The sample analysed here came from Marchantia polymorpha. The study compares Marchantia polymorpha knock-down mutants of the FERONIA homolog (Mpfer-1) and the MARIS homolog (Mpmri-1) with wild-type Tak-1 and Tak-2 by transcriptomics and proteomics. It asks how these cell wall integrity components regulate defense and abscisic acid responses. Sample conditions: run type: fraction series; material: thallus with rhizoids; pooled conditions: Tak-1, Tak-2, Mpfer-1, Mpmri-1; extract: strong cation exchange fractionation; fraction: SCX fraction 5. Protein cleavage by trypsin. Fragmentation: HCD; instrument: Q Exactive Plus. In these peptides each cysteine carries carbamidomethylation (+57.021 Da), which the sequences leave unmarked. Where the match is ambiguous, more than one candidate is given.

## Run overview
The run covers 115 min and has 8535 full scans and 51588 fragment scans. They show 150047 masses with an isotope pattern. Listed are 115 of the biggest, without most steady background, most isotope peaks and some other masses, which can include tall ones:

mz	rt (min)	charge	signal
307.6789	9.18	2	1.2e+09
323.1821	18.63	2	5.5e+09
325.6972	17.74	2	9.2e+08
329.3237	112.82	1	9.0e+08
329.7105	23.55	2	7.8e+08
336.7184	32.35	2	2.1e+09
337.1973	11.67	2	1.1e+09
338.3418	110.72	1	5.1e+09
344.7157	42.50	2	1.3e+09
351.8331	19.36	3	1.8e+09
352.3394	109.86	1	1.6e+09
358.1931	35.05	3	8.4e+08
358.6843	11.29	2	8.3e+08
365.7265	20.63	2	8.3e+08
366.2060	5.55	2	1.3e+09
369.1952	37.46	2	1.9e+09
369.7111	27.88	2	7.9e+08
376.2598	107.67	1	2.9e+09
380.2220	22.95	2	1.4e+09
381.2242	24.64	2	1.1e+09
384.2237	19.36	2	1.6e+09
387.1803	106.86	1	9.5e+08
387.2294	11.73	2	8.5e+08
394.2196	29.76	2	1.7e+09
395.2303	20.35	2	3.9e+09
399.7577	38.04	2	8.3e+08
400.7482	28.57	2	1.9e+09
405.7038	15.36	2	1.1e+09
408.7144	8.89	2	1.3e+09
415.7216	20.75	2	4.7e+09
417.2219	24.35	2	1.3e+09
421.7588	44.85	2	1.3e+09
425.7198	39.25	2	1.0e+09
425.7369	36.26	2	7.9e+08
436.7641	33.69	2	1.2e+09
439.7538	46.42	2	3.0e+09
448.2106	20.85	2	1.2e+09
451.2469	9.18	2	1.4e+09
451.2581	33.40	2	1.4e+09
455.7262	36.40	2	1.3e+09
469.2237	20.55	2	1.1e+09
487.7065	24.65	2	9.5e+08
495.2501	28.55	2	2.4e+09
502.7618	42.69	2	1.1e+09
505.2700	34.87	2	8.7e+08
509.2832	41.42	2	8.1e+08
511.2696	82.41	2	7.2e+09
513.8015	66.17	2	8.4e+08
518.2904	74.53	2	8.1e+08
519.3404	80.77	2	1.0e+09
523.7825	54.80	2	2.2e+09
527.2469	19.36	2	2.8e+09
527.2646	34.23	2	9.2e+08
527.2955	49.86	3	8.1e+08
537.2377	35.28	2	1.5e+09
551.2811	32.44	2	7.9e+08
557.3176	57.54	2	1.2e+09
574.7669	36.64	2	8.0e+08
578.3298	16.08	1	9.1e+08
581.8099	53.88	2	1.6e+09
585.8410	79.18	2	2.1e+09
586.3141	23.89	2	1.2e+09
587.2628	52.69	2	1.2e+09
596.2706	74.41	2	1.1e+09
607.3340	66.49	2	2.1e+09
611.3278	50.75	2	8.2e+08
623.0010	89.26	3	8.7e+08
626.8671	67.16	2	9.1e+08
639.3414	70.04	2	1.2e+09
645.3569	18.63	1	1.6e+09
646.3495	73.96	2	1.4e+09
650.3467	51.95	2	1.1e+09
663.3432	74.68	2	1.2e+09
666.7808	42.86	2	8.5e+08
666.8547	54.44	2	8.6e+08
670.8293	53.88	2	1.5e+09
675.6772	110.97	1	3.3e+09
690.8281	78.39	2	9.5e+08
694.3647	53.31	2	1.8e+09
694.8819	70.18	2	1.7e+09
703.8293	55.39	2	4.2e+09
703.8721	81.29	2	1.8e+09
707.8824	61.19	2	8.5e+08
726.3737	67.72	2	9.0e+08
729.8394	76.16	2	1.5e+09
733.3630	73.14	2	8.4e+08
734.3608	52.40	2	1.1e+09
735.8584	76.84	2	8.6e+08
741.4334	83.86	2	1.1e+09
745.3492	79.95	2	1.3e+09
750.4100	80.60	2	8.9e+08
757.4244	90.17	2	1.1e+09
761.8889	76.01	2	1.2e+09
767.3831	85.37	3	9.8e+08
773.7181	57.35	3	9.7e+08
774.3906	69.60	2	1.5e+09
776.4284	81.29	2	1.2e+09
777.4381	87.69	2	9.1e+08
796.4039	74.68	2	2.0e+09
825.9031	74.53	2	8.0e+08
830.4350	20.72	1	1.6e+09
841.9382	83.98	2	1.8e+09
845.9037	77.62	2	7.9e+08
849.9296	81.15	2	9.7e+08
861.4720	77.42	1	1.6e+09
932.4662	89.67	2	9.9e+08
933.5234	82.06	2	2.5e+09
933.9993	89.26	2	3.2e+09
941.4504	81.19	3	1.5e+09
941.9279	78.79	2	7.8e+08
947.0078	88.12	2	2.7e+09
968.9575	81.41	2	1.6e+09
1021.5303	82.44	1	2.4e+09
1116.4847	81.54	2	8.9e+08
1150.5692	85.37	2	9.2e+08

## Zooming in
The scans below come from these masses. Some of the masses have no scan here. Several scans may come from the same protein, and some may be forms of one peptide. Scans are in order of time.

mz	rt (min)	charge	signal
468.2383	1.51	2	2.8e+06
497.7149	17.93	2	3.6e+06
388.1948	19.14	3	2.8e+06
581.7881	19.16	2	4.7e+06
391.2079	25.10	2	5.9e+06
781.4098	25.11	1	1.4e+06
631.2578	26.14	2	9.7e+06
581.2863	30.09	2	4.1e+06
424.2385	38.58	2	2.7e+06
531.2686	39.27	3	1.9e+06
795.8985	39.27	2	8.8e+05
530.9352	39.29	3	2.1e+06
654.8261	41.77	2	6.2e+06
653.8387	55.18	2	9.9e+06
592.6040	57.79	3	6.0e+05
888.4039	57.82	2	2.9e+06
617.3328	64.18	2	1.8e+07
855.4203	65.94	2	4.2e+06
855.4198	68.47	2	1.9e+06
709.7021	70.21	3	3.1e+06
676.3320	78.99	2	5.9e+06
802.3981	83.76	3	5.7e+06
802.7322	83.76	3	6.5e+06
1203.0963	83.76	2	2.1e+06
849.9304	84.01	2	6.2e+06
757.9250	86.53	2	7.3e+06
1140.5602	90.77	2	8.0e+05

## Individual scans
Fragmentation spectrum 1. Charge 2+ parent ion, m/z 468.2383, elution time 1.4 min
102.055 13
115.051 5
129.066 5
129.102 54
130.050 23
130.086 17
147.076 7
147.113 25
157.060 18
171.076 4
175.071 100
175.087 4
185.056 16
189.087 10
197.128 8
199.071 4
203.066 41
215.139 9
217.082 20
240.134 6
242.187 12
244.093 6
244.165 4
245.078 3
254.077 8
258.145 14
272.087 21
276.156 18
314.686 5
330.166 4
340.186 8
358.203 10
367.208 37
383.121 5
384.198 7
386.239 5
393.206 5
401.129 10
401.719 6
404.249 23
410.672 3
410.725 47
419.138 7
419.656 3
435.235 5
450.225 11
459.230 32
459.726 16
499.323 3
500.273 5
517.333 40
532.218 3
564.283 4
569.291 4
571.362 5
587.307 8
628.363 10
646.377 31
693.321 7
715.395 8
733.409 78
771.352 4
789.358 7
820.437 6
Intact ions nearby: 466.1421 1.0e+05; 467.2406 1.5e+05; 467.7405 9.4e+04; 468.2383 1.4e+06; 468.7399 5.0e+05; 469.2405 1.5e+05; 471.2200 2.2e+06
Peak identities: y1 +K (147.113); y2 +E (276.156); y3 +K (404.249); y4 +L (517.333); y5 +E (646.377); y6 +S (733.409); y6^2+ (367.208); y7 +S (820.437); y7^2+ (410.725); b2 +DS (203.066); b4 +SE (419.138); b5 +L (532.218); b7 +KE (789.358); y1-18 (129.102); y1-17 (130.086); y2-18 (258.145); y3-18 (386.239); y4-18 (499.323); y5-18 (628.363); y5-18^2+ (314.686); y6-18 (715.395); y6-18^2+ (358.203); y7-18^2+ (401.719); b2-18 (185.056); b3-18 (272.087); b4-18 (401.129); b7-18 (771.352); a2 (175.071); parent-18^2+ (459.230); parent-17^2+ (459.726); int(SE-28) (189.087); int(SE-18) (199.071); int(SE) (217.082); int(LK) (242.187); int(SEL) (330.166); int(ELKE) (500.273); Imm-E (102.055)
Sequence: DSSELKEK
Probability correct: 99%
Runners-up: none

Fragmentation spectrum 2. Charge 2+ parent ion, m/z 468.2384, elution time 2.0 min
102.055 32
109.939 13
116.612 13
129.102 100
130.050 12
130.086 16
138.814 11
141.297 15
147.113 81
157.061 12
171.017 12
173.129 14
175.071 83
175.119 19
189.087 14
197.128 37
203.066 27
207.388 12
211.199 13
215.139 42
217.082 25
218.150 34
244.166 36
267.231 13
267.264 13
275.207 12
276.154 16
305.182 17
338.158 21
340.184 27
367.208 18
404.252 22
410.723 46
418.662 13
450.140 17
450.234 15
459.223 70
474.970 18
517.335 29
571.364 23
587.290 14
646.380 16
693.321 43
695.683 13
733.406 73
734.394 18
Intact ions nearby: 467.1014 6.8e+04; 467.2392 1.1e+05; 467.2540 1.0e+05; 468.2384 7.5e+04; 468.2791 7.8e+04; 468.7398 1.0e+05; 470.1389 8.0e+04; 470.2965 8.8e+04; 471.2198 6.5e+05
Same precursor as scan 1. Shared peaks include scan 1's y1, y2, y3, y4, y5, y6, y6^2+ and y7^2+.
Peak identities: y1 +K (147.113); y2 +E (276.154); y3 +K (404.252); y4 +L (517.335); y5 +E (646.380); y6 +S (733.406); y6^2+ (367.208); y7^2+ +S (410.723); b2 +DS (203.066); y1-18 (129.102); y1-17 (130.086); a2 (175.071); int(SE-28) (189.087); int(SE) (217.082); Imm-E (102.055)
Sequence: DSSELKEK
Probability correct: 99%
Runners-up: none

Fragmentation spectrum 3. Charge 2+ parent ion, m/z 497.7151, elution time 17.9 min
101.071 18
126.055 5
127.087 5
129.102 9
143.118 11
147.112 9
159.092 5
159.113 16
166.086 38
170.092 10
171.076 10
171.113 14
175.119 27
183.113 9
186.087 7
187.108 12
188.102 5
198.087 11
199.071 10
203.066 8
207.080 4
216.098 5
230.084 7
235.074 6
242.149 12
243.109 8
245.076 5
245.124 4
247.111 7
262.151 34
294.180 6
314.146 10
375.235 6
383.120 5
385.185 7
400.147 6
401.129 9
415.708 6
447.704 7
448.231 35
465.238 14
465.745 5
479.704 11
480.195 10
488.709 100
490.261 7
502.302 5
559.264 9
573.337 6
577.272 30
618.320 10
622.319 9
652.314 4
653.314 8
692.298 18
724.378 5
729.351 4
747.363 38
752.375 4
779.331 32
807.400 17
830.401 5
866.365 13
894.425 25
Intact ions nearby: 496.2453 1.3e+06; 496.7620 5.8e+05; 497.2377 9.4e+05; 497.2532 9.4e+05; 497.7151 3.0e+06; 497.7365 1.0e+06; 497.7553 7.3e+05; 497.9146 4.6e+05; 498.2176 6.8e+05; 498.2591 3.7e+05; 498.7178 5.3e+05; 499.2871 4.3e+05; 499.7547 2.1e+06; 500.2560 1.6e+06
Peak identities: y1 +R (175.119); y2 +S (262.151); y3 +W (448.231); y4 +E (577.272); y5 +D (692.298); y6 +S (779.331); y7 +S (866.365); b2 +QS (216.098); y2-17 (245.124); y4-18 (559.264); b2-18 (198.087); b2-17 (199.071); b4-18 (400.147); b4-17 (401.129); a1 (101.071); a2 (188.102); parent-18^2+ (488.709); int(SD) (203.066); int(DE) (245.076); Imm-W (159.092)
Sequence: QSSDEWSR
Probability correct: 99%
Runners-up: none
Likely interfering peptide: VM(+15.99)EQDSLR (2+), giving b2 (247.111); y3 (375.235); y4 (490.261); y5 (618.320); y6 (747.363)

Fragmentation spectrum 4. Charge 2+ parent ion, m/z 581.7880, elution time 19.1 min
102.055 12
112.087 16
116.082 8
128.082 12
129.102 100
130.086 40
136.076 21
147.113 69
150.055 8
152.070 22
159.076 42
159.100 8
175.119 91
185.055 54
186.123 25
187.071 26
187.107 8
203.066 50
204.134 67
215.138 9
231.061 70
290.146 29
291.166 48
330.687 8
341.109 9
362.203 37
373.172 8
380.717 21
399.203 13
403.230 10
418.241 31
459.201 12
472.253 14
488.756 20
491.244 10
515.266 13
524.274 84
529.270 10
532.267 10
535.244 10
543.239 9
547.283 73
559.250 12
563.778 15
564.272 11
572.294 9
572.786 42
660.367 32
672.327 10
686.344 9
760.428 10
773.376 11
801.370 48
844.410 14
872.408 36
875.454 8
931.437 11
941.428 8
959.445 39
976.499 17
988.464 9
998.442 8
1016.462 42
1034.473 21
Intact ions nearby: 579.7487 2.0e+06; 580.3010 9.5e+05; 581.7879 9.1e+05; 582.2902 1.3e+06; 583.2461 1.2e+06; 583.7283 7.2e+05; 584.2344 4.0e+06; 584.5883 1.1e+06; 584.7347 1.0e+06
Peak identities: y1 +K (147.113); y2 +G (204.134); y3 +S (291.166); y4 +A (362.203); y5 +E (491.244); y7 +RI (760.428); y7^2+ (380.717); y8 +D (875.454); y9 +T (976.499); y9^2+ (488.756); y10^2+ +A (524.274); b2 +DA (187.071); b5 +TDR (559.250); b6 +I (672.327); b7 +E (801.370); b8 +A (872.408); b9 +S (959.445); b10 +G (1016.462); y1-18 (129.102); y1-17 (130.086); y2-18 (186.123); y2-17 (187.107); y10-18^2+ (515.266); b9-18 (941.428); b10-18 (998.442); a2 (159.076); a7 (773.376); a8 (844.410); a10 (988.464); parent-18^2+ (572.786); Imm-E (102.055); Imm-R-17 (112.087)
Sequence: DATDRIEASGK
Probability correct: 99%
Runners-up: none

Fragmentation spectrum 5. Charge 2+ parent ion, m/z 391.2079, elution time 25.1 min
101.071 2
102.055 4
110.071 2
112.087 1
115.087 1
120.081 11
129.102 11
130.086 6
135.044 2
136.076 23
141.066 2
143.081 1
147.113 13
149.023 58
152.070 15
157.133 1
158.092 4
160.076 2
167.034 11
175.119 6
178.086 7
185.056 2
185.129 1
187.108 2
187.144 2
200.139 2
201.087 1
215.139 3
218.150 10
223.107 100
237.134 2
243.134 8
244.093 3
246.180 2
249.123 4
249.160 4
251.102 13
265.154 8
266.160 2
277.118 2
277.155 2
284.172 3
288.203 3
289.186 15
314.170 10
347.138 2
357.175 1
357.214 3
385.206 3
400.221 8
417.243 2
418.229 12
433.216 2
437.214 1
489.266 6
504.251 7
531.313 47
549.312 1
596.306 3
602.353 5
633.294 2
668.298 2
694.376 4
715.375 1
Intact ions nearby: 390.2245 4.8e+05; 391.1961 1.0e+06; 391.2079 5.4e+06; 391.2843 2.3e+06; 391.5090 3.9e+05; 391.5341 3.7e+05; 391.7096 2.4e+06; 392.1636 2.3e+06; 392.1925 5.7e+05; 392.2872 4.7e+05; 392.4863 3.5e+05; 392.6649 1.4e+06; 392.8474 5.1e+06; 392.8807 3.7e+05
Peak identities: y1 +K (147.113); y2 +A (218.150); y3 +A (289.186); y4 +E (418.229); y5 +L (531.313); y5^2+ (266.160); y6 +Y (694.376); b2 +SY (251.102); y1-18 (129.102); y1-17 (130.086); y2-18 (200.139); y4-18 (400.221); a2 (223.107); int(AA-28) (115.087); int(AA) (143.081); int(EA) (201.087); int(LE-28) (215.139); int(LE) (243.134); int(YL-28) (249.160); int(YL) (277.155); int(LEA) (314.170); int(LEAA) (385.206); Imm-E (102.055); Imm-Y (136.076)
Sequence: SYLEAAK
Probability correct: 99%
Runners-up: none

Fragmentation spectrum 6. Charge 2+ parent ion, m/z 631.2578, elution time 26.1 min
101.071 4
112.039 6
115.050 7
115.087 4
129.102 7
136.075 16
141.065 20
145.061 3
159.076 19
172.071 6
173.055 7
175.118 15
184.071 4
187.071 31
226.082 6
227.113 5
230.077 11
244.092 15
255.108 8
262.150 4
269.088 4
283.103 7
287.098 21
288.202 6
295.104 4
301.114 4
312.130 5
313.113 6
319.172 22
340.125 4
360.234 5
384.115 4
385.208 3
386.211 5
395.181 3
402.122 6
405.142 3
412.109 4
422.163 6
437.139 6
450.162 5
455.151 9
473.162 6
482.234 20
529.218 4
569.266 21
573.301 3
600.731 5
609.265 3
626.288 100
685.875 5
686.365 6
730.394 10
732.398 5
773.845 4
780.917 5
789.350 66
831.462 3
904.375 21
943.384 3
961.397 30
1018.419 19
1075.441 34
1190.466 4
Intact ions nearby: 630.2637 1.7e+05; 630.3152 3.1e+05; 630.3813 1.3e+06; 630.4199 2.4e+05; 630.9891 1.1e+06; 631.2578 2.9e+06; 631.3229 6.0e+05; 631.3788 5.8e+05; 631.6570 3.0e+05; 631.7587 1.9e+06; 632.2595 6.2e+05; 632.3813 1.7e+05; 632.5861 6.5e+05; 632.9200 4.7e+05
Peak identities: y1 +R (175.118); y2 +S (262.150); y3 +G (319.172); y4 +Y (482.234); y5 +S (569.266); y6 +G (626.288); y7 +Y (789.350); y7^2+ (395.181); y8 +D (904.375); y9 +G (961.397); y10 +G (1018.419); y11 +G (1075.441); y12 +D (1190.466); b2 +AD (187.071); b3 +G (244.092); b4 +G (301.114); b6 +GD (473.162); y6-17 (609.265); y9-18 (943.384); y11-18^2+ (529.218); b3-18 (226.082); b4-18 (283.103); b5-18 (340.125); b6-18 (455.151); a2 (159.076); int(GG) (115.050); int(GS) (145.061); int(GGG) (172.071); int(DG) (173.055); int(DGG) (230.077); int(DGGG) (287.098); Imm-Y (136.075)
Sequence: ADGGGDYGSYGSR
Probability correct: 99%
Runners-up: none

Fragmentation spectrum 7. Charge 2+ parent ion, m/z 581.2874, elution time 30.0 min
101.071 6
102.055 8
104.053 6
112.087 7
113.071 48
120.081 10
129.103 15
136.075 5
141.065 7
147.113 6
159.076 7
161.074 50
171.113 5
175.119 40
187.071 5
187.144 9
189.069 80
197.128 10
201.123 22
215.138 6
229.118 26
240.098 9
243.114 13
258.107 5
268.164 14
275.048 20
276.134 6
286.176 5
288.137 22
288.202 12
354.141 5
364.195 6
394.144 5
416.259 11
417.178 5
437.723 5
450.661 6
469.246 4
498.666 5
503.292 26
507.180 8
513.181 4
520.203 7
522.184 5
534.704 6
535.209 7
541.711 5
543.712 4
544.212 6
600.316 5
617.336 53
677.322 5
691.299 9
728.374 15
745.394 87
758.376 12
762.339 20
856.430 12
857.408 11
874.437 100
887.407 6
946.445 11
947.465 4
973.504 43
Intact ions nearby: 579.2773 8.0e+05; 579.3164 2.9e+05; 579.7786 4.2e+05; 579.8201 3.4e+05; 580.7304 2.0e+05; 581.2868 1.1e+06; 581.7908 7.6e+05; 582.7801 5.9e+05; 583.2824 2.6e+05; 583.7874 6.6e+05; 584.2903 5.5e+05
Peak identities: y1 +R (175.119); y2 +L (288.202); y3 +Q (416.259); y4 +S (503.292); y5 +N (617.336); y6 +Q (745.394); y7 +E (874.437); y7^2+ (437.723); y8 +V (973.504); b2 +GM (189.069); b3 +V (288.137); b4 +E (417.178); y6-17 (728.374); y6-18^2+ (364.195); y7-18 (856.430); y7-17 (857.408); a2 (161.074); int(VE-28) (201.123); int(VE) (229.118); int(EQ-18) (240.098); int(EQ) (258.107); Imm-Q (101.071); Imm-E (102.055); Imm-M (104.053); Imm-R-17 (112.087)
Sequence: GMVEQNSQLR
Probability correct: 99%
Runners-up: none

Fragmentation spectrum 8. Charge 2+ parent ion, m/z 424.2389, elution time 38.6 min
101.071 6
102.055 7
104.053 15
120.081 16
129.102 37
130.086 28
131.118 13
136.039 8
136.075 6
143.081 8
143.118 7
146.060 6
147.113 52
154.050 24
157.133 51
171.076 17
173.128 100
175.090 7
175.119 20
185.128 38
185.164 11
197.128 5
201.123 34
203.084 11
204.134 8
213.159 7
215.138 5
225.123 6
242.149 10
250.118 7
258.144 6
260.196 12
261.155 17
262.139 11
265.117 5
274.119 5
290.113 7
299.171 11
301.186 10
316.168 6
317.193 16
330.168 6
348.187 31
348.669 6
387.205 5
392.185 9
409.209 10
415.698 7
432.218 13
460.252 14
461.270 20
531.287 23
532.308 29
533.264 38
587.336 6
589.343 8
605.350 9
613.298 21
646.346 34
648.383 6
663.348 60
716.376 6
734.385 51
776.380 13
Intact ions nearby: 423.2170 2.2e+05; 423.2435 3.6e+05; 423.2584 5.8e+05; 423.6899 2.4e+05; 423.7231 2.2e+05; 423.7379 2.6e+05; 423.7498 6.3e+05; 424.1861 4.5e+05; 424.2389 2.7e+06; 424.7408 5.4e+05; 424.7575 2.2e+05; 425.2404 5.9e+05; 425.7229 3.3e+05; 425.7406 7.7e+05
Peak identities: y1 +K (147.113); y2 +G (204.134); y3 +G (261.155); y4 +S (348.187); y5 +L (461.270); y6 +A (532.308); y7 +M (663.348); y8 +A (734.385); b2 +IA (185.128); b3 +M (316.168); b4 +A (387.205); y1-18 (129.102); y1-17 (130.086); y6-17^2+ (258.144); y8-18 (716.376); a2 (157.133); int(AMA) (274.119); Imm-M (104.053)
Sequence: IAMALSGGK
Probability correct: 99%
Runners-up: none

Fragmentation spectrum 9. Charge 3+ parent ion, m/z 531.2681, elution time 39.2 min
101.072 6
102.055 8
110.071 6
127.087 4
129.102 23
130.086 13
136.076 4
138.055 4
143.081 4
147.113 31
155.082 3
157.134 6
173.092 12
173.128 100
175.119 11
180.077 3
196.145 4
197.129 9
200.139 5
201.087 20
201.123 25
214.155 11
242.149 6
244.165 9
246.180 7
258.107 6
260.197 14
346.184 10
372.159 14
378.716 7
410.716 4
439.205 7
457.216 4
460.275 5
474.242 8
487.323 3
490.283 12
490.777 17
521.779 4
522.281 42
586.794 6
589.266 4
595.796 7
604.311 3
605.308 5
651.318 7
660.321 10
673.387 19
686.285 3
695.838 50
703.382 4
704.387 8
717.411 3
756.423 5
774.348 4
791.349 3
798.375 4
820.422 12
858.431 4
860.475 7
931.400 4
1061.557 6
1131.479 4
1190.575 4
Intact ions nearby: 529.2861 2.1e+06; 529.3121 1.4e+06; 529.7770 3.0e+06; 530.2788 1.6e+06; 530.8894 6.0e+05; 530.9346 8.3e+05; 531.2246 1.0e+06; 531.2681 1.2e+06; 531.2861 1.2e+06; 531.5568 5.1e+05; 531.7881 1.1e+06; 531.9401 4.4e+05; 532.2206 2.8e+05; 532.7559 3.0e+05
Peak identities: y1 +K (147.113); y2 +L (260.197); y4 +AE (460.275); y6 +KE (717.411); y9 +SEQ (1061.557); y10 +E (1190.575); y10^2+ (595.796); y11^2+ +E (660.321); y12^2+ +A (695.838); b2 +SL (201.123); y1-18 (129.102); y1-17 (130.086); y10-18^2+ (586.794); y11-18^2+ (651.318); a2 (173.128); a3 (244.165); int(AE-28) (173.092); int(AE) (201.087); int(EQ) (258.107); Imm-Q (101.072); Imm-E (102.055)
Sequence: SLAEESEQKEAELK isolated at M+1
Probability correct: 99%
Runners-up: none

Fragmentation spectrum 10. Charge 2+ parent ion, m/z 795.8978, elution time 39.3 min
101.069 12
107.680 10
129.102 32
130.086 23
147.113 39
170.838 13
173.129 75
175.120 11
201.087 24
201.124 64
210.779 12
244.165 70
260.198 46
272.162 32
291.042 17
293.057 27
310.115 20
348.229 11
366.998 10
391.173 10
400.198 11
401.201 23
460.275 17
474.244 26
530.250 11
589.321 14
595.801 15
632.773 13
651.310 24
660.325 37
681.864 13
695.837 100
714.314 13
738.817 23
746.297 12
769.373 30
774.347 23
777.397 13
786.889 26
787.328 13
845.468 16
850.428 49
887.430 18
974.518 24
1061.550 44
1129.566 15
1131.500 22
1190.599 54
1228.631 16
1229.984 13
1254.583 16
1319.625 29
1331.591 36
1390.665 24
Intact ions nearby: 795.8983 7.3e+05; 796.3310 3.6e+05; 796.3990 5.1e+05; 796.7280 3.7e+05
Peak identities: y1 +K (147.113); y2 +L (260.198); y4 +AE (460.275); y5 +E (589.321); y7 +QK (845.468); y8 +E (974.518); y9 +S (1061.550); y10 +E (1190.599); y10^2+ (595.801); y11 +E (1319.625); y11^2+ (660.325); y12 +A (1390.665); y12^2+ (695.837); b2 +SL (201.124); b3 +A (272.162); b4 +E (401.201); b5 +E (530.250); b10 (1131.500); b12 +AE (1331.591); y1-18 (129.102); y1-17 (130.086); y11-18^2+ (651.310); a2 (173.129); a3 (244.165); parent-18^2+ (786.889); int(AE) (201.087)
Sequence: SLAEESEQKEAELK
Probability correct: 99%
Runners-up: none

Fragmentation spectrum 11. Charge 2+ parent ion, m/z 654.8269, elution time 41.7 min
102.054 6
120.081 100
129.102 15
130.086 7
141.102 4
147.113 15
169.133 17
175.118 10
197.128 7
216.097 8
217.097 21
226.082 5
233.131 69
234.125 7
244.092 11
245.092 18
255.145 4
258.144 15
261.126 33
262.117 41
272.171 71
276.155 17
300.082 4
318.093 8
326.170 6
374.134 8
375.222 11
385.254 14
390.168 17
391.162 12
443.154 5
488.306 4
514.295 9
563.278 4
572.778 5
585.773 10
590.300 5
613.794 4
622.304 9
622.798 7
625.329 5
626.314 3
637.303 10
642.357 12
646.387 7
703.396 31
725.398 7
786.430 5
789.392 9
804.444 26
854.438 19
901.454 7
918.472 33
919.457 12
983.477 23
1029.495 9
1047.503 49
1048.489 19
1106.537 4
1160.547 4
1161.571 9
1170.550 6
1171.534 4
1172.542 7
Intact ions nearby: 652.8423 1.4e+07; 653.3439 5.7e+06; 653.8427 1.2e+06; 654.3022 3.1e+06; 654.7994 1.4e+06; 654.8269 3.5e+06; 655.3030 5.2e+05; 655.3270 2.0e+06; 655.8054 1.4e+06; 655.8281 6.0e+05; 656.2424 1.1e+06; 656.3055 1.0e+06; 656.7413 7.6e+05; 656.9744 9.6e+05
Peak identities: y1 +K (147.113); y2 +E (276.155); y3 +V (375.222); y4 +L (488.306); y7 +GGT (703.396); y8 +T (804.444); y11 +NEN (1161.571); b2 +FN (262.117); b3 +E (391.162); y1-18 (129.102); y1-17 (130.086); y2-18 (258.144); y8-18 (786.430); y9-17 (901.454); y11-17^2+ (572.778); b2-17 (245.092); b3-17 (374.134); a2 (234.125); int(TGG) (216.097); Imm-E (102.054); Imm-F (120.081)
Sequence: FNENTGGTLVEK
Probability correct: 99%
Runners-up: none

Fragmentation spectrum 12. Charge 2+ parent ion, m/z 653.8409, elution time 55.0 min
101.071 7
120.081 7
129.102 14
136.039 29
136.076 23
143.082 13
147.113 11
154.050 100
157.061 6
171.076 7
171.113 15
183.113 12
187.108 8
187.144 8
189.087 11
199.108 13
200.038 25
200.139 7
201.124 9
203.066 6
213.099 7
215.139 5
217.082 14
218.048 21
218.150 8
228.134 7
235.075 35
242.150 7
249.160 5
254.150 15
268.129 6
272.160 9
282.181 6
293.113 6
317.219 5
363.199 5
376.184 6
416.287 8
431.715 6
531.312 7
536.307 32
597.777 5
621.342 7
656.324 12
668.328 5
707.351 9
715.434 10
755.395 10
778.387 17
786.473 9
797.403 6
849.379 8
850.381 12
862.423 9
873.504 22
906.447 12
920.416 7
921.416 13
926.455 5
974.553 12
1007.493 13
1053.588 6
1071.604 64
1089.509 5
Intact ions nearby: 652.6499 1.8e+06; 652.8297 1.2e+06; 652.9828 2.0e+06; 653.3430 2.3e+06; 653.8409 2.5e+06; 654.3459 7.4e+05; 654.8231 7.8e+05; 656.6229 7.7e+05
Peak identities: y3 +STR (363.199); y6 +CAL (707.351); y7 +A (778.387); y8 +Q (906.447); y9 +T (1007.493); b2 +VS (187.108); b3-18 (282.181); Imm-Q (101.071)
Sequence: VSLTQACALSTR
Probability correct: 90%
Runners-up: none
Likely interfering peptide: SM(+15.99)PTSAALDVVAK (2+), giving y1 (147.113); y2 (218.150); b2 (235.075); y3 (317.219); y4 (416.287); y5 (531.312); y7 (715.434); y8 (786.473); y9 (873.504); y10 (974.553); y11 (1071.604)

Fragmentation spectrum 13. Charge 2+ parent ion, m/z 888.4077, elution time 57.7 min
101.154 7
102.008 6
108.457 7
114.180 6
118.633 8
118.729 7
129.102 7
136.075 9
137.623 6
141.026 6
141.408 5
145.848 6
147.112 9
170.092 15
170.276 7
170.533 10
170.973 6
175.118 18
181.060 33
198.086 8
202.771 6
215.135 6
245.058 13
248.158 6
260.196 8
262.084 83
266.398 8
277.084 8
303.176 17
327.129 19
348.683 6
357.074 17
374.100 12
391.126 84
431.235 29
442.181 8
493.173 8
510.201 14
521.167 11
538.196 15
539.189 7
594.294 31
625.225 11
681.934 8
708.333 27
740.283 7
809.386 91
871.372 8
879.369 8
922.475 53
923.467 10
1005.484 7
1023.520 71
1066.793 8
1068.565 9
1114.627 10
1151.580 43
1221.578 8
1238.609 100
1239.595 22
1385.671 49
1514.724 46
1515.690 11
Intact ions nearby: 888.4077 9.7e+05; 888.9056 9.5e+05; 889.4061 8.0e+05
Peak identities: y1 +R (175.118); y2 +Q (303.176); y3 +Q (431.235); y4 +Y (594.294); y5 +N (708.333); y6 +T (809.386); y7 +I (922.475); y8 +T (1023.520); y9 +Q (1151.580); y10 +S (1238.609); y11 +F (1385.671); y12 +E (1514.724); b2 +NM(+15.99) (262.084); b3 +E (391.126); b4 +F (538.196); b5 +S (625.225); y10-17 (1221.578); b2-64 (198.086); b2-17 (245.058); b3-64 (327.129); b3-17 (374.100); b4-17 (521.167); a4 (510.201); int(M(+15.99)E) (277.084); Imm-Y (136.075)
Sequence: NM(+15.99)EFSQTITNYQQR
Probability correct: 99%
Runners-up: none

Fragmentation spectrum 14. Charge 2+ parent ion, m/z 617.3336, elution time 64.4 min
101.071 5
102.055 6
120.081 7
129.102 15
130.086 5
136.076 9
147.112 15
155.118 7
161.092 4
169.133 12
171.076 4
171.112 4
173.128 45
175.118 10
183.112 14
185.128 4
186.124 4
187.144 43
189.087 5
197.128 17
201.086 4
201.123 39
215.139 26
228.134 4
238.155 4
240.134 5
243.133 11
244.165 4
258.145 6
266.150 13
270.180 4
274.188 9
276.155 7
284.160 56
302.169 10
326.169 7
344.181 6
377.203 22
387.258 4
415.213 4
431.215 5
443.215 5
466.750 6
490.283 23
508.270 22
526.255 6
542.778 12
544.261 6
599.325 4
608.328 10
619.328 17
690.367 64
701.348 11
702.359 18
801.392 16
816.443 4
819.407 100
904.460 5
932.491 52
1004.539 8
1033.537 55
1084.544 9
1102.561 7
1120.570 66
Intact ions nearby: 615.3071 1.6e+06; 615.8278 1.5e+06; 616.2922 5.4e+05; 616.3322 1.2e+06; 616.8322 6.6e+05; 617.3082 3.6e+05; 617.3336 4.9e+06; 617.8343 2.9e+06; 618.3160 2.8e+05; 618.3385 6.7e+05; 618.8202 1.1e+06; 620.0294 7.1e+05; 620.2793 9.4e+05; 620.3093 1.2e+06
Peak identities: y1 +K (147.112); y2 +E (276.155); y3 +T (377.203); y4 +L (490.283); y5 +E (619.328); y6 +A (690.367); y7 +E (819.407); y8 +L (932.491); y8^2+ (466.750); y9 +T (1033.537); y10 +S (1120.570); b2 +IS (201.123); b3 +T (302.169); y1-18 (129.102); y1-17 (130.086); y2-18 (258.145); y7-18 (801.392); y9-18^2+ (508.270); y10-18 (1102.561); b2-18 (183.112); b3-18 (284.160); a2 (173.128); parent-18^2+ (608.328); int(ST-28) (161.092); int(ST-18) (171.076); int(TL-28) (187.144); int(ST) (189.087); int(TL-18) (197.128); int(EA) (201.086); int(TL) (215.139); int(LE) (243.133); int(TLE-18) (326.169); int(TLE) (344.181); int(STLE) (431.215); int(LEAE) (443.215); Imm-E (102.055)
Sequence: ISTLEAELTEK
Probability correct: 99%
Runners-up: none

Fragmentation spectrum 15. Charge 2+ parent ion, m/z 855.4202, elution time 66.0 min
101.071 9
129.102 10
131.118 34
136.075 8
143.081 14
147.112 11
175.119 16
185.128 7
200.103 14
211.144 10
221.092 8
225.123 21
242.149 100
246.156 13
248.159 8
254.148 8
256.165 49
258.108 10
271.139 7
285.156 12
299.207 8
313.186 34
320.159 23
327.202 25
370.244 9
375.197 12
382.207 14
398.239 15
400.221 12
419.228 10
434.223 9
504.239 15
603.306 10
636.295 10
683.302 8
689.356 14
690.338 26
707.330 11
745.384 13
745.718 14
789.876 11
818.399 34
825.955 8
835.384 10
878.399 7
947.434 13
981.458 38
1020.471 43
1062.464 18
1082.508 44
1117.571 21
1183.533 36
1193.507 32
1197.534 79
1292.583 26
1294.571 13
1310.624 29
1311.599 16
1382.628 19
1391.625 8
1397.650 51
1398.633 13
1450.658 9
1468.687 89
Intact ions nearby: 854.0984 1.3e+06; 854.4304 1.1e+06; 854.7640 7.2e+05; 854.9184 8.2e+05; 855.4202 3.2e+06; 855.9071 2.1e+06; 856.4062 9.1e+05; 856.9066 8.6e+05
Peak identities: y1 +R (175.119); y2 +A (246.156); y3 +E (375.197); y4 +E (504.239); y5 +V (603.306); y6 +S (690.338); y7 +Q (818.399); y8 +Y (981.458); y9 +T (1082.508); y10 +D (1197.534); y11 +L (1310.624); y12 +S (1397.650); y13 +A (1468.687); b2 +LQ (242.149); b3 +A (313.186); b4 +S (400.221); y14-18^2+ (789.876); b2-17 (225.123); b4-18 (382.207); int(QA) (200.103); Imm-Q (101.071); Imm-Y (136.075)
Sequence: LQASLDTYQSVEEAR
Probability correct: 99%
Runners-up: none
Likely interfering peptide: YGVVVMDEETGEVQR (2+), giving b2 (221.092); b3 (320.159); b4 (419.228); y6 (689.356); y8 (947.434); y9 (1062.464); y10 (1193.507); y11 (1292.583)

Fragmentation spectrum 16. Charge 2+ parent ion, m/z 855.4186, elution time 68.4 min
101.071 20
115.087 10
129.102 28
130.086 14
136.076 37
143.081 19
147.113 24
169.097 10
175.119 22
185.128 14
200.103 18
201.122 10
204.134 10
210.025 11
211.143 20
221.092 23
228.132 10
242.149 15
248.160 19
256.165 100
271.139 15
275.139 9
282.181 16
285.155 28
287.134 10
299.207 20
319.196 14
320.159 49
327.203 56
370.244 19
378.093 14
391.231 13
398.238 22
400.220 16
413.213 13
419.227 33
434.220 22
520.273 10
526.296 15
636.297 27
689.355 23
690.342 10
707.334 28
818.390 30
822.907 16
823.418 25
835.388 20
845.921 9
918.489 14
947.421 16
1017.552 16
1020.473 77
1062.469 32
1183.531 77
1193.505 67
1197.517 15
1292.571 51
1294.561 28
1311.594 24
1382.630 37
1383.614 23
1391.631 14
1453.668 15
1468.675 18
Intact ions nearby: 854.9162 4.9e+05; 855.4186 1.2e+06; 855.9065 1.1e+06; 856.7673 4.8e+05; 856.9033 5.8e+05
The same precursor as scan 15, but 2 min later. The peaks in common include scan 15's b2, b4, y1, y6, y7, y10 and y13.
Peak identities: y1 +R (175.119); y6 (690.342); y7 +Q (818.390); y10 +DTY (1197.517); y13 +ASL (1468.675); b2 +LQ (242.149); b4 +AS (400.220); Imm-Q (101.071); Imm-Y (136.076)
Sequence: LQASLDTYQSVEEAR
Probability correct: 70%
Runners-up: none

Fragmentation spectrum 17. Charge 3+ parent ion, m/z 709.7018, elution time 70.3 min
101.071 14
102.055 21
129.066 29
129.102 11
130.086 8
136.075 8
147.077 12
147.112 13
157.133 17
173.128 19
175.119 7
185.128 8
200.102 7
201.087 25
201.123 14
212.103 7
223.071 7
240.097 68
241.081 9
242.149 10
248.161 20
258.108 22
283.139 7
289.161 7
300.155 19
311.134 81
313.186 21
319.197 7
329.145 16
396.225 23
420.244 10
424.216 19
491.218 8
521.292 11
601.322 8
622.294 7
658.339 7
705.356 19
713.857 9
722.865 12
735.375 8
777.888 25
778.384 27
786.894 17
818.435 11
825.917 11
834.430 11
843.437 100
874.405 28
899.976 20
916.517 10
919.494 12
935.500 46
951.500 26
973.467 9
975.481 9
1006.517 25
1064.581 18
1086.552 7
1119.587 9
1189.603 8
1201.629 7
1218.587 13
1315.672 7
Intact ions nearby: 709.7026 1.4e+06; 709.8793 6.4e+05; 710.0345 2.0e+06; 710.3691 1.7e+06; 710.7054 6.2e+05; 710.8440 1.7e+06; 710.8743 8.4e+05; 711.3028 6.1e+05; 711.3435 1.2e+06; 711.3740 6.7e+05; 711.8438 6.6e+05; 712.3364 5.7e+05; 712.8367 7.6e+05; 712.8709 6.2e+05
Peak identities: y1 +K (147.112); y2 +T (248.161); y3 +A (319.197); y4 +T (420.244); y5 +T (521.292); y9 (951.500); y10 +L (1064.581); y11 +H (1201.629); y11^2+ (601.322); y12 +N (1315.672); y12^2+ (658.339); y13^2+ +E (722.865); y14^2+ +Q (786.894); y15^2+ +L (843.437); y16^2+ +I (899.976); y17^2+ +A (935.500); b2 +EQ (258.108); b3 +A (329.145); y1-18 (129.102); y1-17 (130.086); y13-18^2+ (713.857); y14-18^2+ (777.888); y14-17^2+ (778.384); y15-18^2+ (834.430); b2-18 (240.097); b2-17 (241.081); b3-18 (311.134); b4-18 (424.216); a1 (102.055); int(AI-28) (157.133); int(LS-28) (173.128); int(AI) (185.128); int(QA) (200.102); int(LS) (201.123); int(LQ) (242.149); int(QAI) (313.186); Imm-Q (101.071)
Sequence: EQAILQENHLSTEITTATK
Probability correct: 99%
Runners-up: none

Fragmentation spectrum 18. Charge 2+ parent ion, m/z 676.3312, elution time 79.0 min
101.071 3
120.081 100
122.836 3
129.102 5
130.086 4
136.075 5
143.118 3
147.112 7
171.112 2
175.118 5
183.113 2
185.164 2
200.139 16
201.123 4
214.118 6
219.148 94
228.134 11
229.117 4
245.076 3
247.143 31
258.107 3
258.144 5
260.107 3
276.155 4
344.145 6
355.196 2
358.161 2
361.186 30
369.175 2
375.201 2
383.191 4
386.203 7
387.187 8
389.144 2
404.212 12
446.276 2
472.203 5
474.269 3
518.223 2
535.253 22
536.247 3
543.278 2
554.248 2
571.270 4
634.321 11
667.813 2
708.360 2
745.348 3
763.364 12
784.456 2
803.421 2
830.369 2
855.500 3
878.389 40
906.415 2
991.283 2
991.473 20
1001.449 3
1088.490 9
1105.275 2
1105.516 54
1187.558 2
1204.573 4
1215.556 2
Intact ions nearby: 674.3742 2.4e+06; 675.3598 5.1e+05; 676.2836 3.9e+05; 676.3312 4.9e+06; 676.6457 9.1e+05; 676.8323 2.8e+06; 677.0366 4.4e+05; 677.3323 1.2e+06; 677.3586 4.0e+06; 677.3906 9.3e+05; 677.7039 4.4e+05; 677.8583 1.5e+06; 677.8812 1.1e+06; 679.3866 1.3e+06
Peak identities: y1 +K (147.112); y2 +E (276.155); y3 +Q (404.212); y4 +M (535.253); y5 +V (634.321); y6 +E (763.364); y7 +D (878.389); y8 +L (991.473); y9 +N (1105.516); y10 +V (1204.573); b2 +FV (247.143); b3 +N (361.186); b4 +L (474.269); y1-18 (129.102); y1-17 (130.086); y2-18 (258.144); y3-18 (386.203); y3-17 (387.187); y4-17 (518.223); y6-18 (745.348); y9-17 (1088.490); a2 (219.148); a4 (446.276); parent-17^2+ (667.813); int(NL-28) (200.139); int(LD-28) (201.123); int(VN) (214.118); int(NL) (228.134); int(LD) (229.117); int(DE) (245.076); int(QE) (258.107); int(MQ) (260.107); int(DEV) (344.145); int(LDE) (358.161); int(NLDE) (472.203); Imm-Q (101.071); Imm-F (120.081)
Sequence: FVNLDEVMQEK
Probability correct: 99%
Runners-up: none

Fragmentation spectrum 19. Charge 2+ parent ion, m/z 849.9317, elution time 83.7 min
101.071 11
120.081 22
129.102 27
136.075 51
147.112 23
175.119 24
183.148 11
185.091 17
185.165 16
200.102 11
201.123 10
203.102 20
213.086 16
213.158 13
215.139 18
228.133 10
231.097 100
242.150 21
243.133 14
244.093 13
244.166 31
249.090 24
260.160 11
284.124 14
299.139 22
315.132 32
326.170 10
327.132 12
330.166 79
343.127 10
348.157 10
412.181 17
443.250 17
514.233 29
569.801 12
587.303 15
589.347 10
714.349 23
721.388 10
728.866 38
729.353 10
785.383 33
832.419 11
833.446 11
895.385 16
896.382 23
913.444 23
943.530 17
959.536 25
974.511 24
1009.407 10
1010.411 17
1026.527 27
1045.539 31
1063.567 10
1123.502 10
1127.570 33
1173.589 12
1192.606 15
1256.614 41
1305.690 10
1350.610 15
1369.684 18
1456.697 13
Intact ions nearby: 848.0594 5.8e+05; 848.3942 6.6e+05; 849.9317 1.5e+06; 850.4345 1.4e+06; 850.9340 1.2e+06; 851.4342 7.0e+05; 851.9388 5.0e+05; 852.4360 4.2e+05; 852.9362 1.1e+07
Peak identities: y1 +K (147.112); y4 +GM(+15.99)Y (514.233); y6 +TV (714.349); y7 +A (785.383); y8 +Q (913.444); y9 +L (1026.527); y10 +T (1127.570); y11 +E (1256.614); b2 +TE (231.097); b3 +V (330.166); b4 +I (443.250); y1-18 (129.102); y7-64 (721.388); b2-18 (213.086); a2 (203.102); int(VI-28) (185.165); int(QA) (200.102); int(TV) (201.123); int(VI) (213.158); int(TL) (215.139); int(LQ) (242.150); int(IE) (243.133); Imm-Q (101.071); Imm-Y (136.075)
Sequence: TEVIETLQATVGM(+15.99)YK
Probability correct: 99%
Runners-up: none

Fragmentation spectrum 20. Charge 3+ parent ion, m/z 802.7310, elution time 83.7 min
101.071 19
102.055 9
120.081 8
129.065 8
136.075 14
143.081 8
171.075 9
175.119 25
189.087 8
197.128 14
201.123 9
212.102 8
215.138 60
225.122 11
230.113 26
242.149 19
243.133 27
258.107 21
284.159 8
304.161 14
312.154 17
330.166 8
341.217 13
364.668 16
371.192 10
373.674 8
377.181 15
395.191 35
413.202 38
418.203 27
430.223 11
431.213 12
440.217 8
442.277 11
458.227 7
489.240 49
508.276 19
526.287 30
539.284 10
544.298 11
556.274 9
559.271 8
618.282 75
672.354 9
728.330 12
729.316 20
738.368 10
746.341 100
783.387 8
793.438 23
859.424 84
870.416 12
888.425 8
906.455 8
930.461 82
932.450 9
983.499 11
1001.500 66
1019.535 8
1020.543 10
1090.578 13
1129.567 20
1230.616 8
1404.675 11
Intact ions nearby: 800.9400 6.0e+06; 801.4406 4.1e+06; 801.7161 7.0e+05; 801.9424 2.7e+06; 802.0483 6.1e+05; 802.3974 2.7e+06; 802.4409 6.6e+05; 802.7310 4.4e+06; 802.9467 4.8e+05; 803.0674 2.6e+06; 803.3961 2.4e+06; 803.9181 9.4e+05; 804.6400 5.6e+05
Peak identities: y1 +R (175.119); y2 +E (304.161); y3 +N (418.203); y4 +A (489.240); y5 +E (618.282); y6 +Q (746.341); y6^2+ (373.674); y7 +L (859.424); y8 +A (930.461); b2 +EI (243.133); b3 +S (330.166); b4 +T (431.213); b5 +I (544.298); b6 +Q (672.354); b8 +ES (888.425); b13 (1404.675); y6-18 (728.330); y6-17 (729.316); y6-18^2+ (364.668); y10-18^2+ (556.274); b2-18 (225.122); b3-18 (312.154); b4-18 (413.202); b5-18 (526.287); b7-18 (783.387); b8-18 (870.416); b9-18 (983.499); a1 (102.055); a2 (215.138); int(AA) (143.081); int(ST-18) (171.075); int(ST) (189.087); int(IS) (201.123); int(TQ-18) (212.102); int(TQ) (230.113); int(IQ) (242.149); int(QE) (258.107); int(IQE) (371.192); int(IQES) (458.227); Imm-Q (101.071)
Sequence: EISTIQESLSSTQAALQEANER isolated at M+1
Probability correct: 99%
Runners-up: none

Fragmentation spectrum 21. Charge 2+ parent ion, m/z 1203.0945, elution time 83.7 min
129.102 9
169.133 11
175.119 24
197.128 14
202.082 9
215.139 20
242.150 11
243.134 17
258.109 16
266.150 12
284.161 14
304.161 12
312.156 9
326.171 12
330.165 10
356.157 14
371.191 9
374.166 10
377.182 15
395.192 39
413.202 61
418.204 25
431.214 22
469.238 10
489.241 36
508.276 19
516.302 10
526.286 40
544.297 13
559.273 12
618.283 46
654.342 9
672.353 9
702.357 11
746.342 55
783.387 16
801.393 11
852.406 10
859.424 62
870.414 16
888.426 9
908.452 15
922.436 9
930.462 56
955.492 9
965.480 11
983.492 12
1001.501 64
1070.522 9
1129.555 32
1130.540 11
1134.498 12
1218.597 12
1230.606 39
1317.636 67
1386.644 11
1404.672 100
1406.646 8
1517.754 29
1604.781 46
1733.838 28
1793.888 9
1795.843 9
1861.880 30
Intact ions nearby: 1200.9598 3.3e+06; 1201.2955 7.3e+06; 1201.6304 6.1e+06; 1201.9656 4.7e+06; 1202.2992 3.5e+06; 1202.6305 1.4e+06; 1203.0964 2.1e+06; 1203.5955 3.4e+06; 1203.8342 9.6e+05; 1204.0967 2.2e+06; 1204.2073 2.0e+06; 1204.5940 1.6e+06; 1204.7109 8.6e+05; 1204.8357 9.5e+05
Peak identities: y1 +R (175.119); y2 +E (304.161); y3 +N (418.204); y4 +A (489.241); y5 +E (618.283); y6 +Q (746.342); y7 +L (859.424); y8 +A (930.462); y10 +QA (1129.555); y11 +T (1230.606); y12 +S (1317.636); y14 +LS (1517.754); y15 +S (1604.781); y16 +E (1733.838); y17 +Q (1861.880); b2 +EI (243.134); b3 +S (330.165); b4 +T (431.214); b5 +I (544.297); b6 +Q (672.353); b7 +E (801.393); b8 +S (888.426); b13 (1404.672); y17-18^2+ (922.436); b3-18 (312.156); b4-18 (413.202); b5-18 (526.286); b6-18 (654.342); b7-18 (783.387); b8-18 (870.414); a2 (215.139); a5 (516.302); int(IQ) (242.150); int(QE) (258.109); int(IQE) (371.191)
Sequence: EISTIQESLSSTQAALQEANER
Probability correct: 99%
Runners-up: none

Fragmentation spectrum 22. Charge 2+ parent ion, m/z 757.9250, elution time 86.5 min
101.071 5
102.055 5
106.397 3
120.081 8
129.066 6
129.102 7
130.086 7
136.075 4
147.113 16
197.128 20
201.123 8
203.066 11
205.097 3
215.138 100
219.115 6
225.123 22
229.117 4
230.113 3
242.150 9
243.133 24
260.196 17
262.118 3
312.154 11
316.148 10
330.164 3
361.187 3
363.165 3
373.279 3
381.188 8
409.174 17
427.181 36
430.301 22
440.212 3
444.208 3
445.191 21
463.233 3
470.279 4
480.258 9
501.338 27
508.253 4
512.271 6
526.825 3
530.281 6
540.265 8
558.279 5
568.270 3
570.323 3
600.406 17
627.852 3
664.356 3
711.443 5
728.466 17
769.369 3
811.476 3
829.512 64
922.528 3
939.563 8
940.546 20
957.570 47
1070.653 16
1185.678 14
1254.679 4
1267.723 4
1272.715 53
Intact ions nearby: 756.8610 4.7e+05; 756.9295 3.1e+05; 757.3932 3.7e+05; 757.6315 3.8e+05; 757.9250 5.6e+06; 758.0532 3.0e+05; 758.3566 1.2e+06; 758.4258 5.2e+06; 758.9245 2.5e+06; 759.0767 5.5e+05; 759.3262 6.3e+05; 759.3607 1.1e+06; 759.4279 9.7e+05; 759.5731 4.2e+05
Peak identities: y1 +K (147.113); y2 +L (260.196); y3 +L (373.279); y4 +G (430.301); y5 +A (501.338); y6 +V (600.406); y7 +Q (728.466); y8 +T (829.512); y9 +Q (957.570); y10 +L (1070.653); y11 +D (1185.678); y12 +S (1272.715); b2 +EI (243.133); b3 +S (330.164); b4 +D (445.191); b5 +L (558.279); y1-18 (129.102); y1-17 (130.086); y7-17 (711.443); y9-18 (939.563); y9-17 (940.546); y9-18^2+ (470.279); y10-18^2+ (526.825); y12-18^2+ (627.852); b2-18 (225.123); b3-18 (312.154); b4-18 (427.181); b5-18 (540.265); b7-18 (769.369); a1 (102.055); a2 (215.138); a5 (530.281); int(AG) (129.066); int(IS) (201.123); int(SD) (203.066); int(DL) (229.117); int(QT) (230.113); int(LQ) (242.150); int(ISD) (316.148); int(SDLQ) (444.208); Imm-Q (101.071)
Sequence: EISDLQTQVAGLLK
Probability correct: 99%
Runners-up: none

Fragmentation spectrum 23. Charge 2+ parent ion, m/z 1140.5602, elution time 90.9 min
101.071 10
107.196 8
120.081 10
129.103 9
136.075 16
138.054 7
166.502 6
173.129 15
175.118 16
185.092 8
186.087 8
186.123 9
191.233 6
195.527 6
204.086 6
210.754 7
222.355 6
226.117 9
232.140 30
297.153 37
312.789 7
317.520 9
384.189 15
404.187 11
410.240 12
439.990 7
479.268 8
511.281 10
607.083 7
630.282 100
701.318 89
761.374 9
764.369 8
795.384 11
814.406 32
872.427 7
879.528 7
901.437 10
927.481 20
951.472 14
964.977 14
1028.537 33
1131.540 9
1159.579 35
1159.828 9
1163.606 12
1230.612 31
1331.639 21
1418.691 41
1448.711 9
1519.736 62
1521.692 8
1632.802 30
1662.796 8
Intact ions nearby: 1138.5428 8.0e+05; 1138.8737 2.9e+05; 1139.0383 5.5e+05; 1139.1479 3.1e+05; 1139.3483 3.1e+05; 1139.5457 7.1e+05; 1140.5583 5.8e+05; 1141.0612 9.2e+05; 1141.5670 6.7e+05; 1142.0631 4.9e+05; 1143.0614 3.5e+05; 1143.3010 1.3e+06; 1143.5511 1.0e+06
Peak identities: y1 +R (175.118); y2 +G (232.140); y4 +GD (404.187); y6 +PE (630.282); y7 +A (701.318); y8 +I (814.406); y9 +L (927.481); y10 +T (1028.537); y11 +M (1159.579); y12 +A (1230.612); y13 +T (1331.639); y14 +S (1418.691); y15 +T (1519.736); y16 +I (1632.802); y19^2+ +PAQ (964.977); b7 (761.374); y17-17^2+ (872.427); b14-18 (1448.711); parent-18^2+ (1131.540); int(SP) (185.092); int(PAQ) (297.153); int(SPAQ) (384.189); int(PAQI) (410.240); Imm-Q (101.071); Imm-Y (136.075)
Sequence: YTSPAQITSTAMTLIAPEGDGR
Probability correct: 99%
Runners-up: none

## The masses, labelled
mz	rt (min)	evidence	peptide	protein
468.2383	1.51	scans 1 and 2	DSSELKEK	Uncharacterized protein (A0A2R6X1T4)
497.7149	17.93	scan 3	QSSDEWSR	Uncharacterized protein (A0A2R6X1T4)
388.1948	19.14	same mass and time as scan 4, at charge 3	DATDRIEASGK	Uncharacterized protein (A0A2R6X1T4)
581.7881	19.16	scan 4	DATDRIEASGK	Uncharacterized protein (A0A2R6X1T4)
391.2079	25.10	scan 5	SYLEAAK	Uncharacterized protein (A0A2R6X1T4)
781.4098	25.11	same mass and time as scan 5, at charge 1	SYLEAAK	Uncharacterized protein (A0A2R6X1T4)
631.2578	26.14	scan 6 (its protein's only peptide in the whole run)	ADGGGDYGSYGSR	RanBP2-type domain-containing protein (A0A176VF23) (rests on one peptide)
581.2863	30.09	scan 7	GMVEQNSQLR	Uncharacterized protein (A0A2R6X1T4)
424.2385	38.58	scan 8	IAMALSGGK	Uncharacterized protein (A0A2R6X1T4)
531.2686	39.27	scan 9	SLAEESEQKEAELK isolated at M+1	Uncharacterized protein (A0A2R6X1T4)
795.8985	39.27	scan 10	SLAEESEQKEAELK	Uncharacterized protein (A0A2R6X1T4)
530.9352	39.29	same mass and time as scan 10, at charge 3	SLAEESEQKEAELK	Uncharacterized protein (A0A2R6X1T4)
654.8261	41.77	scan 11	FNENTGGTLVEK	Gfo/Idh/MocA-like oxidoreductase N-terminal domain-containing protein (A0A176WKX9)
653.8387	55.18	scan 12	VSLTQACALSTR	Gfo/Idh/MocA-like oxidoreductase N-terminal domain-containing protein (A0A176WKX9)
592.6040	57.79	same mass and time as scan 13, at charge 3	NM(+15.99)EFSQTITNYQQR	Uncharacterized protein (A0A2R6X1T4)
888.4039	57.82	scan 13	NM(+15.99)EFSQTITNYQQR	Uncharacterized protein (A0A2R6X1T4)
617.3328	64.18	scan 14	ISTLEAELTEK	Uncharacterized protein (A0A2R6X1T4)
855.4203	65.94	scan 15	LQASLDTYQSVEEAR	Uncharacterized protein (A0A2R6X1T4)
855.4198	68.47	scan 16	LQASLDTYQSVEEAR (uncertain)	Uncharacterized protein (A0A2R6X1T4), if the peptide is right
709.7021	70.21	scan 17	EQAILQENHLSTEITTATK	Uncharacterized protein (A0A2R6X1T4)
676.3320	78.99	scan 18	FVNLDEVMQEK	Gfo/Idh/MocA-like oxidoreductase N-terminal domain-containing protein (A0A176WKX9)
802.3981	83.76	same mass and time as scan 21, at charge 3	EISTIQESLSSTQAALQEANER	Uncharacterized protein (A0A2R6X1T4)
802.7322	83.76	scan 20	EISTIQESLSSTQAALQEANER isolated at M+1	Uncharacterized protein (A0A2R6X1T4)
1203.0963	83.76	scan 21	EISTIQESLSSTQAALQEANER	Uncharacterized protein (A0A2R6X1T4)
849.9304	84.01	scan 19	TEVIETLQATVGM(+15.99)YK	Uncharacterized protein (A0A2R6X1T4)
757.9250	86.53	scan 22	EISDLQTQVAGLLK	Uncharacterized protein (A0A2R6X1T4)
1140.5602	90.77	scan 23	YTSPAQITSTAMTLIAPEGDGR	Uncharacterized protein (A0A2R6X1T4)

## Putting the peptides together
- Scans 1, 2, 3, 4, 5, 7, 8, 9, 10, 13, 14, 15, 17, 19, 20, 21, 22 and 23: 15 peptides of Uncharacterized protein (MARPO_0042s0082, A0A2R6X1T4). These scans cover residues 259-277, 284-291, 331-338, 505-518, 568-577, 582-595, 624-638, 649-670, 750-763, 816-830, 879-889, 926-934, 1021-1031, 1052-1073 and 1149-1155 of its 2380 residues. Scan 16 may belong here too.
- Scans 11, 12 and 18: 3 peptides of Gfo/Idh/MocA-like oxidoreductase N-terminal domain-containing protein (AXG93_673s1390, A0A176WKX9). These scans cover residues 53-64, 198-209 and 378-388 of its 396 residues.